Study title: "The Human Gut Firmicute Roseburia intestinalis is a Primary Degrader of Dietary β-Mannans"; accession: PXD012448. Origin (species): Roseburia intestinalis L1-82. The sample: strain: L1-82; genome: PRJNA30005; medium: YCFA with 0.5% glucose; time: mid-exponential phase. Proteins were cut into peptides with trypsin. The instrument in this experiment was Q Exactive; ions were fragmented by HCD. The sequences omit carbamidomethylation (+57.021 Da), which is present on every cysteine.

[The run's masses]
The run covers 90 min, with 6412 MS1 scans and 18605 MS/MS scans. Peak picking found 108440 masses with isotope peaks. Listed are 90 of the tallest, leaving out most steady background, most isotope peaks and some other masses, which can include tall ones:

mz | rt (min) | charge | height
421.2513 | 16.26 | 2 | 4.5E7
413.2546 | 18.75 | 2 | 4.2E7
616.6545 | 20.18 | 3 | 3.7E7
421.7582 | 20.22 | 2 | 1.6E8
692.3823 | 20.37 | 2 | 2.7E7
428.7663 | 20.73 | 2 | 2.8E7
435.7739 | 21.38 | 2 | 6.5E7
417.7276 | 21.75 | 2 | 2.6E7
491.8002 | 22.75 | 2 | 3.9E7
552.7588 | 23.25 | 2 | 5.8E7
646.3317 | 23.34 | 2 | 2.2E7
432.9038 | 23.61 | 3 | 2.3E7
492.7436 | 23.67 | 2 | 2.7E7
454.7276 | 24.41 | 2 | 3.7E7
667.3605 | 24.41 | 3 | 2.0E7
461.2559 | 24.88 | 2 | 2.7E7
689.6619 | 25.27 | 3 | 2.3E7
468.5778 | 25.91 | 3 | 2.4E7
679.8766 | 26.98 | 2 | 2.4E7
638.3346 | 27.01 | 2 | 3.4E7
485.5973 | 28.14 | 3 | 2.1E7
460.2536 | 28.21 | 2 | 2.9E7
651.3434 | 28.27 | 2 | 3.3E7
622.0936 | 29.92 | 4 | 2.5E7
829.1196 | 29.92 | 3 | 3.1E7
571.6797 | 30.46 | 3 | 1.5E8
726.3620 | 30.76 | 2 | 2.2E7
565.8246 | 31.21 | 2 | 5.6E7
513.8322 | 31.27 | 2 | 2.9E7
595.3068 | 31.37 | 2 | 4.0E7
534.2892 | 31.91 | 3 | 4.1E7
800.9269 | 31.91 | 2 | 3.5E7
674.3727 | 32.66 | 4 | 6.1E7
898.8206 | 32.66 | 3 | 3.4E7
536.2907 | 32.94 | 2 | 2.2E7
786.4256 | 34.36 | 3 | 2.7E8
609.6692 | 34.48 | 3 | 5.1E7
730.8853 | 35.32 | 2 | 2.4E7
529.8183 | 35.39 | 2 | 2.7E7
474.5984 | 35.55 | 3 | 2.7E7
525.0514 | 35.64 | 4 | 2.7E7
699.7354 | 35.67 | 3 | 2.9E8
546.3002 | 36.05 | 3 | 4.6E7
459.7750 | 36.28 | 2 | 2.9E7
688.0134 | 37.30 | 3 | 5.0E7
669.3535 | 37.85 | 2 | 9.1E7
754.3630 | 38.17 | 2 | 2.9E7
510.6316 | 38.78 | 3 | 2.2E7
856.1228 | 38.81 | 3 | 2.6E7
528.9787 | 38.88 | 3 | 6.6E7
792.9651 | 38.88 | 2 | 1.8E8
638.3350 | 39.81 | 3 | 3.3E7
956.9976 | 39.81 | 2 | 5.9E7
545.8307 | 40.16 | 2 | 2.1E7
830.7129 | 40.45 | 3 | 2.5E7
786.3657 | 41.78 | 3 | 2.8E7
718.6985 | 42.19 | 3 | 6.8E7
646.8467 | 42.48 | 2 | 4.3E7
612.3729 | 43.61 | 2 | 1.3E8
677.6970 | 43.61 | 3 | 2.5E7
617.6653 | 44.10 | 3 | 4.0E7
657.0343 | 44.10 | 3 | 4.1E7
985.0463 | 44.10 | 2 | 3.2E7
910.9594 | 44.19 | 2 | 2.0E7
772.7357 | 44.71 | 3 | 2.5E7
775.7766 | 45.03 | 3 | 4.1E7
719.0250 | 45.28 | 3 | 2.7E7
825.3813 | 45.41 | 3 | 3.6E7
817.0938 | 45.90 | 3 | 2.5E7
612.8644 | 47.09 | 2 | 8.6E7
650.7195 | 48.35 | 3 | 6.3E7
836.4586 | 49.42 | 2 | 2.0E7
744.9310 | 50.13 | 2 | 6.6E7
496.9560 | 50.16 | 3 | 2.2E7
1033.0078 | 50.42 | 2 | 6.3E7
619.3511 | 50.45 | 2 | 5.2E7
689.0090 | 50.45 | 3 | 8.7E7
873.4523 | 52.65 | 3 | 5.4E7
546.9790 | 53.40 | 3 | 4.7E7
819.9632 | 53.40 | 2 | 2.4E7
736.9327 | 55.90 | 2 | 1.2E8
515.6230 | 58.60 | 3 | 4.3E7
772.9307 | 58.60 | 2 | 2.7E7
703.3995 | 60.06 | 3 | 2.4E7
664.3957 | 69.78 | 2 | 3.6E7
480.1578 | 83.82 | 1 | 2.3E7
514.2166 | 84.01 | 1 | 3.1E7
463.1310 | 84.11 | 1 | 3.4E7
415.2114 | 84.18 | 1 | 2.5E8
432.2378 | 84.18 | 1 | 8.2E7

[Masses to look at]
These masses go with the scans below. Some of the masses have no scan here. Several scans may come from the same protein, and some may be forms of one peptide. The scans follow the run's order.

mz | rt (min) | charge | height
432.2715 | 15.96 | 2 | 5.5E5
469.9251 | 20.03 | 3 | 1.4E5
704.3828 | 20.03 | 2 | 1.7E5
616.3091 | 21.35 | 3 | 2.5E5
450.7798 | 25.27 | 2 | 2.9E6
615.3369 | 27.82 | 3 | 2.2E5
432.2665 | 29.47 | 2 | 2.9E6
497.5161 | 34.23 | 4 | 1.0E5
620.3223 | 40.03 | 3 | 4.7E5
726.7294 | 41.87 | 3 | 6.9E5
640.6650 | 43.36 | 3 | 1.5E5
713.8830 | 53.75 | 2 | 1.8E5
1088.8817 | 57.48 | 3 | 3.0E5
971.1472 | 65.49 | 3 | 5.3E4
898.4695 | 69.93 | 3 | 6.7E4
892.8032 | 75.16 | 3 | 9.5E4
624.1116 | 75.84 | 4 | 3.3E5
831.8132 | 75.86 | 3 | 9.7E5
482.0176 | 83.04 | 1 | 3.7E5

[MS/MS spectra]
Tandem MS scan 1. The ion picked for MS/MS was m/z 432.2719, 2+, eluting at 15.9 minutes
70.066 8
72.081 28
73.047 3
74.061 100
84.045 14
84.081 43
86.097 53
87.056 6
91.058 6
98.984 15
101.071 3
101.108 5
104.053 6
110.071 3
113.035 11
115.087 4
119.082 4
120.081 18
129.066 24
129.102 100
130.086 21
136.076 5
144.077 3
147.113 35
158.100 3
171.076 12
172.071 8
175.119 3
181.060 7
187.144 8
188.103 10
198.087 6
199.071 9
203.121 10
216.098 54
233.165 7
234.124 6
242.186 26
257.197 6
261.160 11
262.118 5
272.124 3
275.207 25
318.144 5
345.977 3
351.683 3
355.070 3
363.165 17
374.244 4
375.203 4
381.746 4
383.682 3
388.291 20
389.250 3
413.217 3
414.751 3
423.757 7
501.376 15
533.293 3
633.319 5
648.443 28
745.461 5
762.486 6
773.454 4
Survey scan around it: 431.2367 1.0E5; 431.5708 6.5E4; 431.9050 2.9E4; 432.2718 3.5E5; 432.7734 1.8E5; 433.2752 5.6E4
Explained peaks:
y1-H2O 129.102
a1 74.061
b2 216.098
Imm-L/I 86.097
Imm-K-NH3 84.081
y1 147.113
y5 648.443
int LK 242.186
y2 275.207
y1-NH3 130.086
y3 388.291
Imm-F 120.081
b3 363.165
y4 501.376
int FI 261.160
a2 188.103
b2-NH3 199.071
precursor-NH3++ 423.757
int FI-CO 233.165
y2-H2O 257.197
y6 762.486
Imm-N 87.056
b2-H2O 198.087
int NF-CO 234.124
y6-NH3 745.461
Imm-K 101.108
int NF 262.118
int NFI 375.203
int FIL 374.244
y6++ 381.746
Hits: {"TNFILKK": 0.99}
Protein: Transcriptional regulator, AsnC family (ROSINTL182_06224, C7G8J8)

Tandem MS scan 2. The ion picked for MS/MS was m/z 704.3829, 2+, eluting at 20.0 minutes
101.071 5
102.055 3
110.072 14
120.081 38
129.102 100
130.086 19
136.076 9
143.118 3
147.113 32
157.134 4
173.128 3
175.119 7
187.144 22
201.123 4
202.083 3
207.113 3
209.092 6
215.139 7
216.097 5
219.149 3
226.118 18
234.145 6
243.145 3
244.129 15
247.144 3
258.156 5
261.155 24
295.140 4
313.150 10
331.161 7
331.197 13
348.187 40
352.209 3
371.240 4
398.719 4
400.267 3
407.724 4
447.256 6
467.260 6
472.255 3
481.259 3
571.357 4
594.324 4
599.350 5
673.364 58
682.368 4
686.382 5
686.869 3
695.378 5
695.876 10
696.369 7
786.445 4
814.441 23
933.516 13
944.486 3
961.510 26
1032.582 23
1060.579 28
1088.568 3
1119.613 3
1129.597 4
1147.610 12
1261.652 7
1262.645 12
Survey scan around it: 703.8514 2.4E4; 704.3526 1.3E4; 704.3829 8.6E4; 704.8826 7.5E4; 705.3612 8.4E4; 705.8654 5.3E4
Explained peaks:
y1-H2O 129.102
y3 348.187
Imm-F 120.081
y1 147.113
b9 1060.579
b8 961.510
y2 261.155
a9 1032.582
b7 814.441
a2 187.144
y1-NH3 130.086
y2-NH3 244.129
a8 933.516
b10 1147.610
precursor-NH3++ 695.876
b2 215.139
b11 1261.652
y3-NH3 331.161
y4 447.256
b6 686.382
int SQ 216.097
Imm-Q 101.071
b5 599.350
precursor-H2O++ 695.378
y5 594.324
b7++ 407.724
a7 786.445
b7-H2O++ 398.719
b3 371.240
b10-H2O 1129.597
a5 571.357
a10 1119.613
b8++ 481.259
int FV 247.144
y2-H2O 243.145
Imm-E 102.055
int SN 202.083
b8-NH3 944.486
int FV-CO 219.149
b8-H2O++ 472.255
Hits: {"TLREVSQFVSNK": 0.99}
Protein: Transcriptional regulator, AsnC family (ROSINTL182_06224, C7G8J8)

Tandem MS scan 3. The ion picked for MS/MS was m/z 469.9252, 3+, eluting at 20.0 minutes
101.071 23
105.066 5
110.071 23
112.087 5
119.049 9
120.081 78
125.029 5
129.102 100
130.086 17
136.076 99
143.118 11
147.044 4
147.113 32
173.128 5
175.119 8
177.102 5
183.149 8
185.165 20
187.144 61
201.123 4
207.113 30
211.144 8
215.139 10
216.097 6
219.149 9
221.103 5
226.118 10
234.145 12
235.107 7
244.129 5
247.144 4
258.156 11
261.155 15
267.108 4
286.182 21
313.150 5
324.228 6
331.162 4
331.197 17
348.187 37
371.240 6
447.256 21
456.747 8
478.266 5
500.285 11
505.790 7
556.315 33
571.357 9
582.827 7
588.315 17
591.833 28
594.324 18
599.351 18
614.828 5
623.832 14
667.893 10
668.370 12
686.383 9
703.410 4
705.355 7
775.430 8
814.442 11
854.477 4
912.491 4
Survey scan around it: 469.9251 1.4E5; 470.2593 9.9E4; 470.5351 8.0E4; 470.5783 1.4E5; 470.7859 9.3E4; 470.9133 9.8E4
Same neutral mass as scan 2, at another charge and at about the same time. Shared peaks include that scan's b5, b6, b7, y1, y2, y3, y4 and y5.
Explained peaks:
y1-H2O 129.102
Imm-F 120.081
a2 187.144
y3 348.187
y1 147.113
Imm-Q 101.071
y4 447.256
y5 594.324
b5 599.351
y1-NH3 130.086
y10-H2O++ 588.315
y2 261.155
b6-H2O 668.370
b7 814.442
b4 500.285
b2 215.139
b6 686.383
a5 571.357
y6-NH3 705.355
b3 371.240
y2-NH3 244.129
Imm-R-NH3 112.087
y3-NH3 331.162
Hits: {"TLREVSQFVSNK": 0.99}
Protein: Transcriptional regulator, AsnC family (ROSINTL182_06224, C7G8J8)

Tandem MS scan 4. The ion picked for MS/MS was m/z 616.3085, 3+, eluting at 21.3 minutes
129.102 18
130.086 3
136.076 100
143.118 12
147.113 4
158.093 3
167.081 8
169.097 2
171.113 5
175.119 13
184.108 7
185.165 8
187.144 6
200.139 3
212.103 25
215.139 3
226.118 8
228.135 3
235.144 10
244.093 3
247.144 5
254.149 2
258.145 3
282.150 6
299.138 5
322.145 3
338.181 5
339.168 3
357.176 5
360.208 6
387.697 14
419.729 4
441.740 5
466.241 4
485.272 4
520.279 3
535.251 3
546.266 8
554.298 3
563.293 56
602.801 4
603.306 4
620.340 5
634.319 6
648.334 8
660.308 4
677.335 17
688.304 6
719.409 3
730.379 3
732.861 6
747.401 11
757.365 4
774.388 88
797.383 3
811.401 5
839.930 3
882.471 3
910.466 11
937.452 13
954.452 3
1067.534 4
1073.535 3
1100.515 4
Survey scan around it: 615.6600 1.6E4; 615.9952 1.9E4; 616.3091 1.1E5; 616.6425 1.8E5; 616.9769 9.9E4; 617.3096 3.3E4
Explained peaks:
Imm-Y 136.076
y6 774.388
y4 563.293
int PN 212.103
y5 677.335
y6++ 387.697
y7 937.452
y1 175.119
b7 910.466
b6 747.401
a2 235.144
y4-NH3 546.266
int PQ 226.118
int PN-CO 184.108
b5 634.319
y4++ 282.150
y2 338.181
int ENI 357.176
y8 1100.515
int KENI 485.272
y5-NH3 660.308
y3 466.241
y6-NH3 757.365
y5++ 339.168
int EN 244.093
a7 882.471
int KE 258.145
a6 719.409
int YKEN 535.251
int NI-CO 200.139
y1-NH3 158.093
b4 520.279
b6-NH3 730.379
b8 1073.535
int NI 228.135
Hits: {"VYKENIYYPNPQYR": 0.99}
Protein: FIST domain-containing protein (RIL182_02077, C7GDF7)

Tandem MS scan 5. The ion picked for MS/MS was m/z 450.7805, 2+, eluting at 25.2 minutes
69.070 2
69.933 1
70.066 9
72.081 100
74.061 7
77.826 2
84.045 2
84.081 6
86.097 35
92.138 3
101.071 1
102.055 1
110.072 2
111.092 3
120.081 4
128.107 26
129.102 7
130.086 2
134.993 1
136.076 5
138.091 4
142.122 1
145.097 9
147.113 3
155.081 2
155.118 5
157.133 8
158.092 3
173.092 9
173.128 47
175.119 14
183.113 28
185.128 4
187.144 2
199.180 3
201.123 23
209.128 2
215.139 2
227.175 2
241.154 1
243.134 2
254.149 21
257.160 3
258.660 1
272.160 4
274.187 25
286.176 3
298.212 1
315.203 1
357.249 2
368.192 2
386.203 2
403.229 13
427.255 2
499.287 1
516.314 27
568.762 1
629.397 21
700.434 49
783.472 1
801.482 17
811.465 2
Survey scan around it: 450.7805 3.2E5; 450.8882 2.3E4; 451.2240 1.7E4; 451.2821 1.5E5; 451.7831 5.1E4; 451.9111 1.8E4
Explained peaks:
Imm-V 72.081
y6 700.434
a2 173.128
Imm-L/I 86.097
b2-H2O 183.113
y4 516.314
y2 274.187
b2 201.123
y5 629.397
b3-H2O 254.149
y7 801.482
y1 175.119
y3 403.229
int TA 173.092
int TA-CO 145.097
int AL-CO 157.133
Imm-T 74.061
int AL 185.128
b3 272.160
int LI-CO 199.180
int TAL 286.176
y2-NH3 257.160
y1-NH3 158.092
int IE 243.134
int TA-H2O 155.081
int IE-CO 215.139
y3-NH3 386.203
int LI 227.175
int ALIE 427.255
Imm-E-H2O 84.045
int ALI 298.212
Imm-E 102.055
y7-H2O 783.472
y4++ 258.660
y4-NH3 499.287
y5++ 315.203
Hits: {"VTALIEVR": 0.99}
Protein: Transcriptional regulator, AsnC family (ROSINTL182_06224, C7G8J8)

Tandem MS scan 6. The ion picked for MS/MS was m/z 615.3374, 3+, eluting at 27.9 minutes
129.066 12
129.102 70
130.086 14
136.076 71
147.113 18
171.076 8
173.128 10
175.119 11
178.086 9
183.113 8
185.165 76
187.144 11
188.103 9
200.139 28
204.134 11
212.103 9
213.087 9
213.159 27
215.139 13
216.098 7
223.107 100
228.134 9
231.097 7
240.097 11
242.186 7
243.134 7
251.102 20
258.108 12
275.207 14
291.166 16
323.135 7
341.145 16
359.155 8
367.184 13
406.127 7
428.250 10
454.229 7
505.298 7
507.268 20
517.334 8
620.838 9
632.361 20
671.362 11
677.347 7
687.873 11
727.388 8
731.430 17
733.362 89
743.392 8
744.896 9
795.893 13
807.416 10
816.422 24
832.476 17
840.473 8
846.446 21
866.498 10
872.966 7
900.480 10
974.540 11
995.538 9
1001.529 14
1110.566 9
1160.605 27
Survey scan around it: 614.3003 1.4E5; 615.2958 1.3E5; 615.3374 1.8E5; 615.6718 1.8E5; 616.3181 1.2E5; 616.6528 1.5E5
Explained peaks:
y6 733.362
a2 185.165
b2 213.159
y10 1160.605
y14++ 816.422
y7 846.446
y4 507.268
int EQT-H2O 341.145
y6++ 367.184
y8 974.540
y12++ 687.873
y1 175.119
y14-H2O++ 807.416
int IGEK 428.250
y13-NH3++ 743.392
int EQT 359.155
y15++ 872.966
Hits: {"VIEQTIGEKLPEGFQR": 0.99}
Protein: Multifunctional fusion protein (accD, C7G5K7)
Probable second peptide in the scan: NTM[Oxidation]EEIDYTVDELKK [z=3] - y1 147.113, b2 216.098, y2 275.207, y4 517.334, y5 632.361, y6 731.430, y7 832.476, y8 995.538, y9 1110.566

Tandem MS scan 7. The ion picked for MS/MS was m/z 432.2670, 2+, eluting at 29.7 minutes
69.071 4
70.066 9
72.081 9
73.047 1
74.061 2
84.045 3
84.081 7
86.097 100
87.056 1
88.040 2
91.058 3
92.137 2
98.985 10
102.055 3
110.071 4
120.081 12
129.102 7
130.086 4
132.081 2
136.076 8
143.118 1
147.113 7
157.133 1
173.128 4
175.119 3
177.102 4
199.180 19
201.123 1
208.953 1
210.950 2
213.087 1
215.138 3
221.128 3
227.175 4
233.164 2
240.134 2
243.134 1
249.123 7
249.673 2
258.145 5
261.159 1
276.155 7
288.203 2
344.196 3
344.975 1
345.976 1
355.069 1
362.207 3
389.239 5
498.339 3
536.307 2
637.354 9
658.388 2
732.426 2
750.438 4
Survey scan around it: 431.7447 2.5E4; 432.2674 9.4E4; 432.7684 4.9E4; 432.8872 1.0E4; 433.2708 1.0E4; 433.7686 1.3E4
Explained peaks:
Imm-L/I 86.097
a2 199.180
Imm-F 120.081
y5 637.354
y1-H2O 129.102
Imm-K-NH3 84.081
int TF 249.123
y1 147.113
y2 276.155
y2-H2O 258.145
y3 389.239
b2 227.175
y1-NH3 130.086
y6 750.438
int TF-CO 221.128
int LTF-H2O 344.196
int LTF 362.207
Imm-E 102.055
int LT 215.138
Imm-E-H2O 84.045
y4 536.307
Imm-T 74.061
y6-H2O 732.426
int FI-CO 233.164
int IE 243.134
int FI 261.159
Hits: {"ILTFIEK": 0.99}
Protein: Transcriptional regulator, AsnC family (ROSINTL182_06224, C7G8J8)

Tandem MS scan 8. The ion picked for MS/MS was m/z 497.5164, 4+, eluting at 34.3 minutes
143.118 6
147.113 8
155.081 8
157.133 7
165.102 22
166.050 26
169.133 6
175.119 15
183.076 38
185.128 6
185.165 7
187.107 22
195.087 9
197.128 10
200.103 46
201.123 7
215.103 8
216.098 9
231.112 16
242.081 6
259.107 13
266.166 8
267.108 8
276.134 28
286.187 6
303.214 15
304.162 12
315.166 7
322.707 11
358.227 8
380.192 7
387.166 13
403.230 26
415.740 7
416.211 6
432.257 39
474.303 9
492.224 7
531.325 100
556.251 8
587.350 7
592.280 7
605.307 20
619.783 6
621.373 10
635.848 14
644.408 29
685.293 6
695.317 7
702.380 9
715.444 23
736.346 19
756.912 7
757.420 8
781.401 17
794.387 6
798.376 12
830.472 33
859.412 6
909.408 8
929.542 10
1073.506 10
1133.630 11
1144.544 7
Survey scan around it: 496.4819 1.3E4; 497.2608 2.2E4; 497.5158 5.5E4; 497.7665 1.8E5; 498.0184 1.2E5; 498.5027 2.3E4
Explained peaks:
y4 531.325
b2 200.103
y3 432.257
b2-NH3 183.076
y7 830.472
y5 644.408
int QF 276.134
y6 715.444
int VD-CO 187.107
y2 303.214
y11++ 635.848
y5++ 322.707
y10 1133.630
y8 929.542
int HG 195.087
y1 147.113
y4++ 266.166
int EH 267.108
y13++ 13C 757.420
int VD 215.103
y6++ 358.227
y13++ 756.912
y7++ 415.740
int AI-CO 157.133
int LEH 380.192
int AI 185.128
y2-NH3 286.187
Hits: {"AQFQLEHGFVDAIVERK": 0.99}
Protein: Multifunctional fusion protein (accD, C7G5K7)

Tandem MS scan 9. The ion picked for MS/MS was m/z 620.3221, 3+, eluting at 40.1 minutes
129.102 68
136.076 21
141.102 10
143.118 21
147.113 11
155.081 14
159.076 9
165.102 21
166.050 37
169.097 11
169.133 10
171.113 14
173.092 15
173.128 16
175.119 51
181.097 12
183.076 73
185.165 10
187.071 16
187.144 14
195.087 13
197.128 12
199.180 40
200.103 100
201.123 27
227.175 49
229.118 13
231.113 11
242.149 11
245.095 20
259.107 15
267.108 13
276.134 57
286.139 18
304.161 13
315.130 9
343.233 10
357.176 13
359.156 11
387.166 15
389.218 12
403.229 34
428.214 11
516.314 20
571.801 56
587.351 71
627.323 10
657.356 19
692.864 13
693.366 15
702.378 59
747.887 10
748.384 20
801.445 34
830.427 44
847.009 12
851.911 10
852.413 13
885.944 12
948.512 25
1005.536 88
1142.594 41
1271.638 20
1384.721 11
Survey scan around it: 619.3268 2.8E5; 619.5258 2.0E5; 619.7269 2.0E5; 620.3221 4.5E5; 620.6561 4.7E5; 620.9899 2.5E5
Against scan 8, this peptide measures about 128.09 Da lighter. Recurring here: that scan's b2. Moved by the same mass: that scan's y2 to 175.119 (y1 here), y3 to 304.161 (y2 here), y4 to 403.229 (y3 here), y5 to 516.314 (y4 here), y6 to 587.351 (y5 here).
Explained peaks:
b2 200.103
y9 1005.536
b2-NH3 183.076
y5 587.351
y6 702.378
int QF 276.134
y10++ 571.801
y1 175.119
y14++ 830.427
y10 1142.594
y3 403.229
y7 801.445
int VE-CO 201.123
y8 948.512
y11 1271.638
y13-NH3++ 748.384
y4 516.314
int VDA 286.139
int DA 187.071
y12++ 13C 693.366
y12++ 692.864
int EH 267.108
int HG 195.087
int VE 229.118
y2 304.161
int FQL 389.218
y15-NH3++ 885.944
y12 1384.721
int QL 242.149
y11-H2O++ 627.323
y13-H2O++ 747.887
int DA-CO 159.076
Hits: {"AQFQLEHGFVDAIVER": 0.99}
Protein: Multifunctional fusion protein (accD, C7G5K7)

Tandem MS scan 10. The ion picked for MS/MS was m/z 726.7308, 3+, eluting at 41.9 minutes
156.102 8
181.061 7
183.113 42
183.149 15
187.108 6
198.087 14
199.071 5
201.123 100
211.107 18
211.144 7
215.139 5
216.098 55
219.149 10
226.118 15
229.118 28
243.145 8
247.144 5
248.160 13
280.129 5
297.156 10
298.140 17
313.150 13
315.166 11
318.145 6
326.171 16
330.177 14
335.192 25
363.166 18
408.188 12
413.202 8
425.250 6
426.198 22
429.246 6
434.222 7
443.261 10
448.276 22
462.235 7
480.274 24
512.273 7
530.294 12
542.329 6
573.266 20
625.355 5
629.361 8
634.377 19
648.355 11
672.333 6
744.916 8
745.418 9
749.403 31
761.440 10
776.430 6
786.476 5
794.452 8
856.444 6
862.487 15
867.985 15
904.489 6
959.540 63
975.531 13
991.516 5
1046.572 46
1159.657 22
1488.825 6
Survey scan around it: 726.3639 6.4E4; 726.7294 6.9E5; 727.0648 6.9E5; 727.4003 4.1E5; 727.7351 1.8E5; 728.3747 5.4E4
Explained peaks:
a2 201.123
y9 959.540
int SQ 216.098
y10 1046.572
y7 749.403
b2 229.118
y3 335.192
y9++ 480.274
y11 1159.657
y4 448.276
b4-H2O 426.198
b5-H2O 573.266
y6 634.377
b2-H2O 211.107
int SQF 363.166
b3-H2O 298.140
int PLD 326.171
int PL-CO 183.149
y8 862.487
y16++ 867.985
int SNK 330.177
int SQ-H2O 198.087
y18++ 975.531
y2 248.160
int VSQ 315.166
int SNKL 443.261
int VSQ-H2O 297.156
int FV-CO 219.149
y14++ 13C 745.418
y14++ 744.916
y15++ 794.452
int NK 243.145
int SPLD 413.202
int PL 211.144
int PLDSV 512.273
int VSQF 462.235
y14 1488.825
b6-H2O 672.333
int VSNK 429.246
int VS 187.108
int FV 247.144
int PLDSVL 625.355
Hits: {"EVSQFVSNKLSPLDSVLSTK": 0.99}
Protein: Transcriptional regulator, AsnC family (ROSINTL182_06224, C7G8J8)

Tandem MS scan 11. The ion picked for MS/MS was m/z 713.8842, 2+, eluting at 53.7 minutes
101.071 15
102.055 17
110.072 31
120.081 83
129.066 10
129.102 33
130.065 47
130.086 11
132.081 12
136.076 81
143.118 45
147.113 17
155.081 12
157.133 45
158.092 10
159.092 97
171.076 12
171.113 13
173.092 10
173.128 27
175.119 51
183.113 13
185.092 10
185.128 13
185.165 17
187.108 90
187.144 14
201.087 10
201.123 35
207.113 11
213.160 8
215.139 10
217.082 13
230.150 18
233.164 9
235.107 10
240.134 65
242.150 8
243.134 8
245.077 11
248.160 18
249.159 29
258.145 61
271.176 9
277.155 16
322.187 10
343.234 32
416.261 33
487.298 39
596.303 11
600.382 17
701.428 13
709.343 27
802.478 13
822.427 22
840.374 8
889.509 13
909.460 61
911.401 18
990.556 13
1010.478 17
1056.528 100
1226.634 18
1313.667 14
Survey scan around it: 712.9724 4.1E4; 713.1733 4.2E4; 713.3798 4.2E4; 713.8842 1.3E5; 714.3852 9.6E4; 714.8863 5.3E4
Explained peaks:
y8 1056.528
Imm-F 120.081
b3-H2O 240.134
y7 909.460
b3 258.145
y1 175.119
b2 201.123
y5 709.343
a2 173.128
y6 822.427
y10 1226.634
a3 230.150
y11 1313.667
b2-H2O 183.113
y2 322.187
y1-NH3 158.092
Hits: {"ISGIFSINCIFR": 0.99}
Protein: FIST domain-containing protein (RIL182_02077, C7GDF7)

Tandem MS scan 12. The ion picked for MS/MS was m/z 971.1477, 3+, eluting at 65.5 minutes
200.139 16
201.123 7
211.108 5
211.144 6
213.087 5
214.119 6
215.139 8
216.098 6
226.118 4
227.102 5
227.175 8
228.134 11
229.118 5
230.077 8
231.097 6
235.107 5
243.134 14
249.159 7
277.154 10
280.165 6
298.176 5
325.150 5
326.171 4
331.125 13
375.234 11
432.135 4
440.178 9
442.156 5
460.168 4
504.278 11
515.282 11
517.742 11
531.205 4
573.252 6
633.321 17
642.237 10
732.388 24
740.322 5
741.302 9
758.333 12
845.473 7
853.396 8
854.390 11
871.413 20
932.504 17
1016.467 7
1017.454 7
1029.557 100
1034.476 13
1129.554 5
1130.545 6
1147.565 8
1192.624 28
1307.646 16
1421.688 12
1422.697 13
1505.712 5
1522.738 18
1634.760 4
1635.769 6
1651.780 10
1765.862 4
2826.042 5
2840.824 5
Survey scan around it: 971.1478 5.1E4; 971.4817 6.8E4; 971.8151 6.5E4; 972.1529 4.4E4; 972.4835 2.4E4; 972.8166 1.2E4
Explained peaks:
y9 1029.557
y10 1192.624
y6 732.388
b8 871.413
y13 1522.738
y8 932.504
y5 633.321
a2 200.139
y11 1307.646
int LE 243.134
int TND 331.125
b9 1034.476
y12 13C 1422.697
b7 758.333
y12 1421.688
y4 504.278
y9++ 515.282
y3 375.234
b8-NH3 854.390
b2 228.134
int LY 277.154
b6-NH3 642.237
y14 1651.780
b4-NH3 440.178
b7-NH3 741.302
b10 1147.565
int LL 227.175
int LE-CO 215.139
int ND 230.077
b9-NH3 1017.454
b9-H2O 1016.467
int LY-CO 249.159
y7 845.473
int SI 201.123
int PSI-H2O 280.165
y14-NH3 13C 1635.769
int TN 216.098
int VN 214.119
int ET 231.097
b10-NH3 1130.545
b7-H2O 740.322
int ET-H2O 213.087
int PSI 298.176
b3-NH3 325.150
b10-H2O 1129.554
int VE 229.118
b2-NH3 211.108
y13-NH3 1505.712
y14-NH3 1634.760
int NDSD 432.135
int ETND 460.168
Hits: {"QVNDSDVLYLLETNDYPSIVEETVR": 0.99}
Protein: FIST domain-containing protein (RIL182_02077, C7GDF7)

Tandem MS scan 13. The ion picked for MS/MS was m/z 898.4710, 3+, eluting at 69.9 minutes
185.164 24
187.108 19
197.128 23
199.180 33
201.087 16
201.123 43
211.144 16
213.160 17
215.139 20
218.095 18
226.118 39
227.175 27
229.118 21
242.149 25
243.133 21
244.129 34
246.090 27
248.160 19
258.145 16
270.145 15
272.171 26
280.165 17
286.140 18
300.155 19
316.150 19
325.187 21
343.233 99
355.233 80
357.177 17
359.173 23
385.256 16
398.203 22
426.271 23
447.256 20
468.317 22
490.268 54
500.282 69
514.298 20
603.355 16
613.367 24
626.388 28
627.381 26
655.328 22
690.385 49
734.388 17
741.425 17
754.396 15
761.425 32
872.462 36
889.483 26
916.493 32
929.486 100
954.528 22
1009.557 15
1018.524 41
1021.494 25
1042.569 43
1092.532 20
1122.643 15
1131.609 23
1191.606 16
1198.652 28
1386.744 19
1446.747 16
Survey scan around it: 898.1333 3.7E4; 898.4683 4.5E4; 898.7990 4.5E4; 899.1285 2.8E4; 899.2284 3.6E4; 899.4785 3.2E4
Explained peaks:
y3 343.233
y4 490.268
y6 690.385
y9 1018.524
b3-H2O 226.118
y8-NH3 872.462
b3 244.129
y7 761.425
y6-CH4SO 626.388
y8 889.483
y10 1131.609
y4-CH4SO 426.271
y9-CH4SO 954.528
b4-H2O 325.187
int VEA 300.155
int VTD 316.150
int EGV 286.140
int GVEA 357.177
y13 1446.747
y5 603.355
Hits: {"GVSVTAFEGVEAVTDVLEQASIM[Oxidation]PVK with an M+1 precursor": 0.90}
Protein: FIST domain-containing protein (RIL182_02077, C7GDF7)

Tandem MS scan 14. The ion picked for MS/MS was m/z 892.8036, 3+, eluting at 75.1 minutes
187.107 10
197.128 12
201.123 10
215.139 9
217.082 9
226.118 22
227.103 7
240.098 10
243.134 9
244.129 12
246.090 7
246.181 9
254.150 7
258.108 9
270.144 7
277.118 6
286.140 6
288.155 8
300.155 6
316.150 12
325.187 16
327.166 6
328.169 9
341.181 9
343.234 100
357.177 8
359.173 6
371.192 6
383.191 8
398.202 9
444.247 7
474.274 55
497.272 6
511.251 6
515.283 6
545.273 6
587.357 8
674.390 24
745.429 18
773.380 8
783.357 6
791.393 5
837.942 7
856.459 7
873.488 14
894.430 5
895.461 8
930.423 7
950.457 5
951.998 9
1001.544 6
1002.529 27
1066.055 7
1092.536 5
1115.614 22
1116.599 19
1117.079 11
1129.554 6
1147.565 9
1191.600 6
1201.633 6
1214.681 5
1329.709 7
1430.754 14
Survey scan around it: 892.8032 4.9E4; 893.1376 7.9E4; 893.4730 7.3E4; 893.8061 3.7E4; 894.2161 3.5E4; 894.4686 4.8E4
Explained peaks:
y3 343.234
y4 474.274
y9 1002.529
y6 674.390
b3-H2O 226.118
y10 1115.614
y7 745.429
b4-H2O 325.187
y13 1430.754
y8 873.488
int PV 197.128
b3 244.129
int VTD 316.150
y21++ 1117.079
int EQ-H2O 240.098
int VT 201.123
int VS 187.107
int MPV 328.169
b12 1147.565
int LE 243.134
y2 246.181
int LE-CO 215.139
int TD 217.082
int EQ 258.108
int GVEA 357.177
y5 587.357
int SVT 288.155
b8-H2O 773.380
y12 1329.709
y8-NH3 856.459
int SVT-H2O 270.144
b5 444.247
b6 515.283
int VEA 300.155
b12-H2O 1129.554
int EGV 286.140
b6-H2O 497.272
int LEQ 371.192
int FE 277.118
y11 1214.681
b8 791.393
Hits: {"GVSVTAFEGVEAVTDVLEQASIMPVK": 0.99}
Protein: FIST domain-containing protein (RIL182_02077, C7GDF7)

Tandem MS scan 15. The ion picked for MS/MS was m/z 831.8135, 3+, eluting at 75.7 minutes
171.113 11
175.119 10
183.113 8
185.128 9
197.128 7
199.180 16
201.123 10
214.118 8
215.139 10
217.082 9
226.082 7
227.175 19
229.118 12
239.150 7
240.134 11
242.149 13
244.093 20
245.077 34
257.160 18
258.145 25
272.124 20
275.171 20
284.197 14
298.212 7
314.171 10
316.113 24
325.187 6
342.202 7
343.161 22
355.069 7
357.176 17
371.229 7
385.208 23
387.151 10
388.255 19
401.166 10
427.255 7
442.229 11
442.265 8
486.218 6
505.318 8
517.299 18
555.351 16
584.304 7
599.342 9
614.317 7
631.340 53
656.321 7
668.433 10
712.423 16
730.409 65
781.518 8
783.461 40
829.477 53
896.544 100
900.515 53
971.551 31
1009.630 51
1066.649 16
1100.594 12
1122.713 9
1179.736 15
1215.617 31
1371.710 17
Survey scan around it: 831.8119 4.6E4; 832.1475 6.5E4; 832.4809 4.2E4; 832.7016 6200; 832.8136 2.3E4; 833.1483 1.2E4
Explained peaks:
b8 896.544
y6 730.409
y8 900.515
y5 631.340
y7 829.477
b9 1009.630
b7 783.461
int DE 245.077
y11 1215.617
y9 971.551
y2-NH3 258.145
int DEA 316.113
int LGVD 385.208
int VNE 343.161
int NE 244.093
y2 275.171
int GVD 272.124
y3 388.255
int II 227.175
y2-H2O 257.160
y4 517.299
y13 1371.710
int NEL 357.176
int II-CO 199.180
b6 712.423
b11 1179.736
int ILG 284.197
int LQ 242.149
b2 229.118
y10 1100.594
int VVNE 442.229
int LG 171.113
int DEAA 387.151
int GVDE 401.166
int ELA 314.171
a2 201.123
int LA 185.128
b5 599.342
int DE-CO 217.082
b10 1122.713
b9++ 505.318
int VN 214.118
int KELA 442.265
int ELAI 427.255
y3-NH3 371.229
y5-NH3 614.317
b3 342.202
int NE-H2O 226.082
int LAI 298.212
Hits: {"IDLKELAIILGVDEAAVVNELQK": 0.99}
Protein: Transcriptional regulator, AsnC family (ROSINTL182_06224, C7G8J8)

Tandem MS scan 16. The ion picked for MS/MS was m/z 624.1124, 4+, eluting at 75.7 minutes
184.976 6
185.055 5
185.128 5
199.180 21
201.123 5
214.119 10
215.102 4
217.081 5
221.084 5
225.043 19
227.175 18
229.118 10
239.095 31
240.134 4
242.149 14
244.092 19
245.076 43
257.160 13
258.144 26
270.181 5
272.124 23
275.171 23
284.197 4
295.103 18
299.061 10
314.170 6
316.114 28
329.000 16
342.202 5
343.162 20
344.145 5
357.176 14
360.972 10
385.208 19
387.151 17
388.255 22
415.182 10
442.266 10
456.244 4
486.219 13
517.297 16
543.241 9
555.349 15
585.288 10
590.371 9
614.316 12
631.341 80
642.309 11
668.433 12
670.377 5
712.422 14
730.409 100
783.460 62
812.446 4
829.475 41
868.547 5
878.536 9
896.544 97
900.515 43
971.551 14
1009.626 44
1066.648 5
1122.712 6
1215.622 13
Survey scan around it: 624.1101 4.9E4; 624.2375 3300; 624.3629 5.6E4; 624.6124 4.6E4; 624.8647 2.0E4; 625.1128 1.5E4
Same neutral mass as scan 15, at another charge and at about the same time. Shared peaks include scan 15's y3, y4, y5, y6, y7, y8, y9 and y11.
Explained peaks:
y6 730.409
b8 896.544
y5 631.341
b7 783.460
b9 1009.626
y8 900.515
int DE 245.076
y7 829.475
int DEA 316.114
y2-NH3 258.144
y2 275.171
int GVD 272.124
y3 388.255
int II-CO 199.180
int VNE 343.162
int LGVD 385.208
int NE 244.092
int II 227.175
int DEAA 387.151
y4 517.297
y9 971.551
int NEL 357.176
int LQ 242.149
b6 712.422
y11 1215.622
y2-H2O 257.160
y5-NH3 614.316
int VN 214.119
int VDEA 415.182
int KELA 442.266
b2 229.118
b8-H2O 878.536
b11++ 590.371
int ELA 314.170
b10 1122.712
b3 342.202
int LA 185.128
int LGV 270.181
a8 868.547
int VDE 344.145
a2 201.123
int DE-CO 217.081
int VNEL 456.244
int ILG 284.197
int VD 215.102
y7-NH3 812.446
Hits: {"IDLKELAIILGVDEAAVVNELQK": 0.99}
Protein: Transcriptional regulator, AsnC family (ROSINTL182_06224, C7G8J8)

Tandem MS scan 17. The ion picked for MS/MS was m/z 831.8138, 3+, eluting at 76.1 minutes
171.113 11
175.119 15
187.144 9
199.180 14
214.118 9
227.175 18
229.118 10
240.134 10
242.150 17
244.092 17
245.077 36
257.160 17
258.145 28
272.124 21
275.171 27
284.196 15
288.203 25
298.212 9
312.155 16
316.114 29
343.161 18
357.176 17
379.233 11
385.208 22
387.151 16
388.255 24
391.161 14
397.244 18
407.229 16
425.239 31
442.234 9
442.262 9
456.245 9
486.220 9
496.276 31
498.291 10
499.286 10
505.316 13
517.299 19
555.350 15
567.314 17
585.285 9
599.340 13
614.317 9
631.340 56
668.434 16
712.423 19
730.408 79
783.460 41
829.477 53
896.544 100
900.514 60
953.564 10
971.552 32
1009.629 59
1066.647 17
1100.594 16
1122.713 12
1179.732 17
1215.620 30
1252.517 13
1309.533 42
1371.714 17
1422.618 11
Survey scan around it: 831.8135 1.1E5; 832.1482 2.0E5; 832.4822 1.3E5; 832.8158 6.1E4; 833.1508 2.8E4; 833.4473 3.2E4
Same precursor as scan 15 and at about the same time. The peaks in common include that scan's y5, y6, y7, y8, y9, y10, y11 and y13.
Explained peaks:
b8 896.544
y6 730.408
y8 900.514
b9 1009.629
y5 631.340
y7 829.477
b7 783.460
int DE 245.077
y9 971.552
y11 1215.620
int DEA 316.114
y2-NH3 258.145
y2 275.171
y3 388.255
int LGVD 385.208
int GVD 272.124
b6 712.423
y4 517.299
int VNE 343.161
int II 227.175
b11 1179.732
int NE 244.092
y13 1371.714
int LQ 242.150
int NEL 357.176
y2-H2O 257.160
int DEAA 387.151
y10 1100.594
int ILG 284.196
int II-CO 199.180
b9++ 505.316
b5 599.340
b10 1122.713
int LG 171.113
y4-H2O 499.286
b2 229.118
int VNEL 456.245
int VN 214.118
y5-NH3 614.317
int KELA 442.262
int LAI 298.212
Hits: {"IDLKELAIILGVDEAAVVNELQK": 0.99}
Protein: Transcriptional regulator, AsnC family (ROSINTL182_06224, C7G8J8)

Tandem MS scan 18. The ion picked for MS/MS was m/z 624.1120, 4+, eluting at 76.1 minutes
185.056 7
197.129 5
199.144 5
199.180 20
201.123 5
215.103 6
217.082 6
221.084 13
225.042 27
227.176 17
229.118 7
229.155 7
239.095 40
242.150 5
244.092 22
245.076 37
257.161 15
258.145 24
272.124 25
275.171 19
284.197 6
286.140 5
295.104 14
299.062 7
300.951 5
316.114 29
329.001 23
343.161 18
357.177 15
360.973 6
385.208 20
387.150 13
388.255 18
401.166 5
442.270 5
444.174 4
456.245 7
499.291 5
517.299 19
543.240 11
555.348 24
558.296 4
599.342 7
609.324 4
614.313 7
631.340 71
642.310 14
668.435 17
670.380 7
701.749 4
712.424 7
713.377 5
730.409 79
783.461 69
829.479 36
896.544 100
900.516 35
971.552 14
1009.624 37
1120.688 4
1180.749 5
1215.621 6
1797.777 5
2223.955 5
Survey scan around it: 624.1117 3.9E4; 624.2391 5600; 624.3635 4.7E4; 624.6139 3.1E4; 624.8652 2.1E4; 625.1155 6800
The same neutral mass as scan 15, in a different charge state and at about the same time. Recurring here: that scan's y3, y4, y5, y6, y7, y8, y9 and y11.
Explained peaks:
b8 896.544
y6 730.409
y5 631.340
b7 783.461
b9 1009.624
int DE 245.076
y7 829.479
y8 900.516
int DEA 316.114
int GVD 272.124
y2-NH3 258.145
int NE 244.092
int II-CO 199.180
int LGVD 385.208
y2 275.171
y4 517.299
y3 388.255
int VNE 343.161
int II 227.176
y2-H2O 257.161
int NEL 357.177
y9 971.552
int DEAA 387.150
b5 599.342
int VNEL 456.245
b2 229.118
b6 712.424
y5-NH3 614.313
int ILG 284.197
int DE-CO 217.082
y11 1215.621
int VD 215.103
y4-H2O 499.291
y6-NH3 713.377
int LQ 242.150
a2 201.123
int VV 199.144
int GVDE 401.166
Hits: {"IDLKELAIILGVDEAAVVNELQK": 0.99}
Protein: Transcriptional regulator, AsnC family (ROSINTL182_06224, C7G8J8)

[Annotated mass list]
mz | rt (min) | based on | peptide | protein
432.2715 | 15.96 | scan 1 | TNFILKK | Transcriptional regulator, AsnC family (C7G8J8)
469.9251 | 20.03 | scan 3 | TLREVSQFVSNK | Transcriptional regulator, AsnC family (C7G8J8)
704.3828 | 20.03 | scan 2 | TLREVSQFVSNK | Transcriptional regulator, AsnC family (C7G8J8)
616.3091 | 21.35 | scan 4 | VYKENIYYPNPQYR | FIST domain-containing protein (C7GDF7)
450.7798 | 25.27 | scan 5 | VTALIEVR | Transcriptional regulator, AsnC family (C7G8J8)
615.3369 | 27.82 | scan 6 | VIEQTIGEKLPEGFQR | accD
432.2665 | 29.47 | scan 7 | ILTFIEK | Transcriptional regulator, AsnC family (C7G8J8)
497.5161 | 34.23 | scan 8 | AQFQLEHGFVDAIVERK | accD
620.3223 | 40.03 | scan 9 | AQFQLEHGFVDAIVER | accD
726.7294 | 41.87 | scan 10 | EVSQFVSNKLSPLDSVLSTK | Transcriptional regulator, AsnC family (C7G8J8)
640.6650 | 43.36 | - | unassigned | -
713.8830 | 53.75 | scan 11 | ISGIFSINCIFR | FIST domain-containing protein (C7GDF7)
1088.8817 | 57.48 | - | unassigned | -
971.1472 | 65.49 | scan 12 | QVNDSDVLYLLETNDYPSIVEETVR | FIST domain-containing protein (C7GDF7)
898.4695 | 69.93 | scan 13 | GVSVTAFEGVEAVTDVLEQASIM[Oxidation]PVK with an M+1 precursor | FIST domain-containing protein (C7GDF7)
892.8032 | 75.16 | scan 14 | GVSVTAFEGVEAVTDVLEQASIMPVK | FIST domain-containing protein (C7GDF7)
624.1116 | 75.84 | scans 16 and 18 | IDLKELAIILGVDEAAVVNELQK | Transcriptional regulator, AsnC family (C7G8J8)
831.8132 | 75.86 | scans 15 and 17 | IDLKELAIILGVDEAAVVNELQK | Transcriptional regulator, AsnC family (C7G8J8)
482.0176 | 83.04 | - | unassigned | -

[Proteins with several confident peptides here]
- Scans 1, 2, 3, 5, 7, 10, 15, 16, 17 and 18: 6 peptides of Transcriptional regulator, AsnC family (ROSINTL182_06224, C7G8J8). These scans cover residues 11-17, 21-43, 67-74 and 116-145 of its 164 residues.
- Scans 4, 11, 12, 13 and 14: 4 peptides of FIST domain-containing protein (RIL182_02077, C7GDF7). These scans cover residues 67-92, 174-187, 258-282 and 291-302 of its 350 residues.
- Scans 6, 8 and 9: 3 peptides of Multifunctional fusion protein (accD, C7G5K7). These scans cover residues 245-277 of its 582 residues.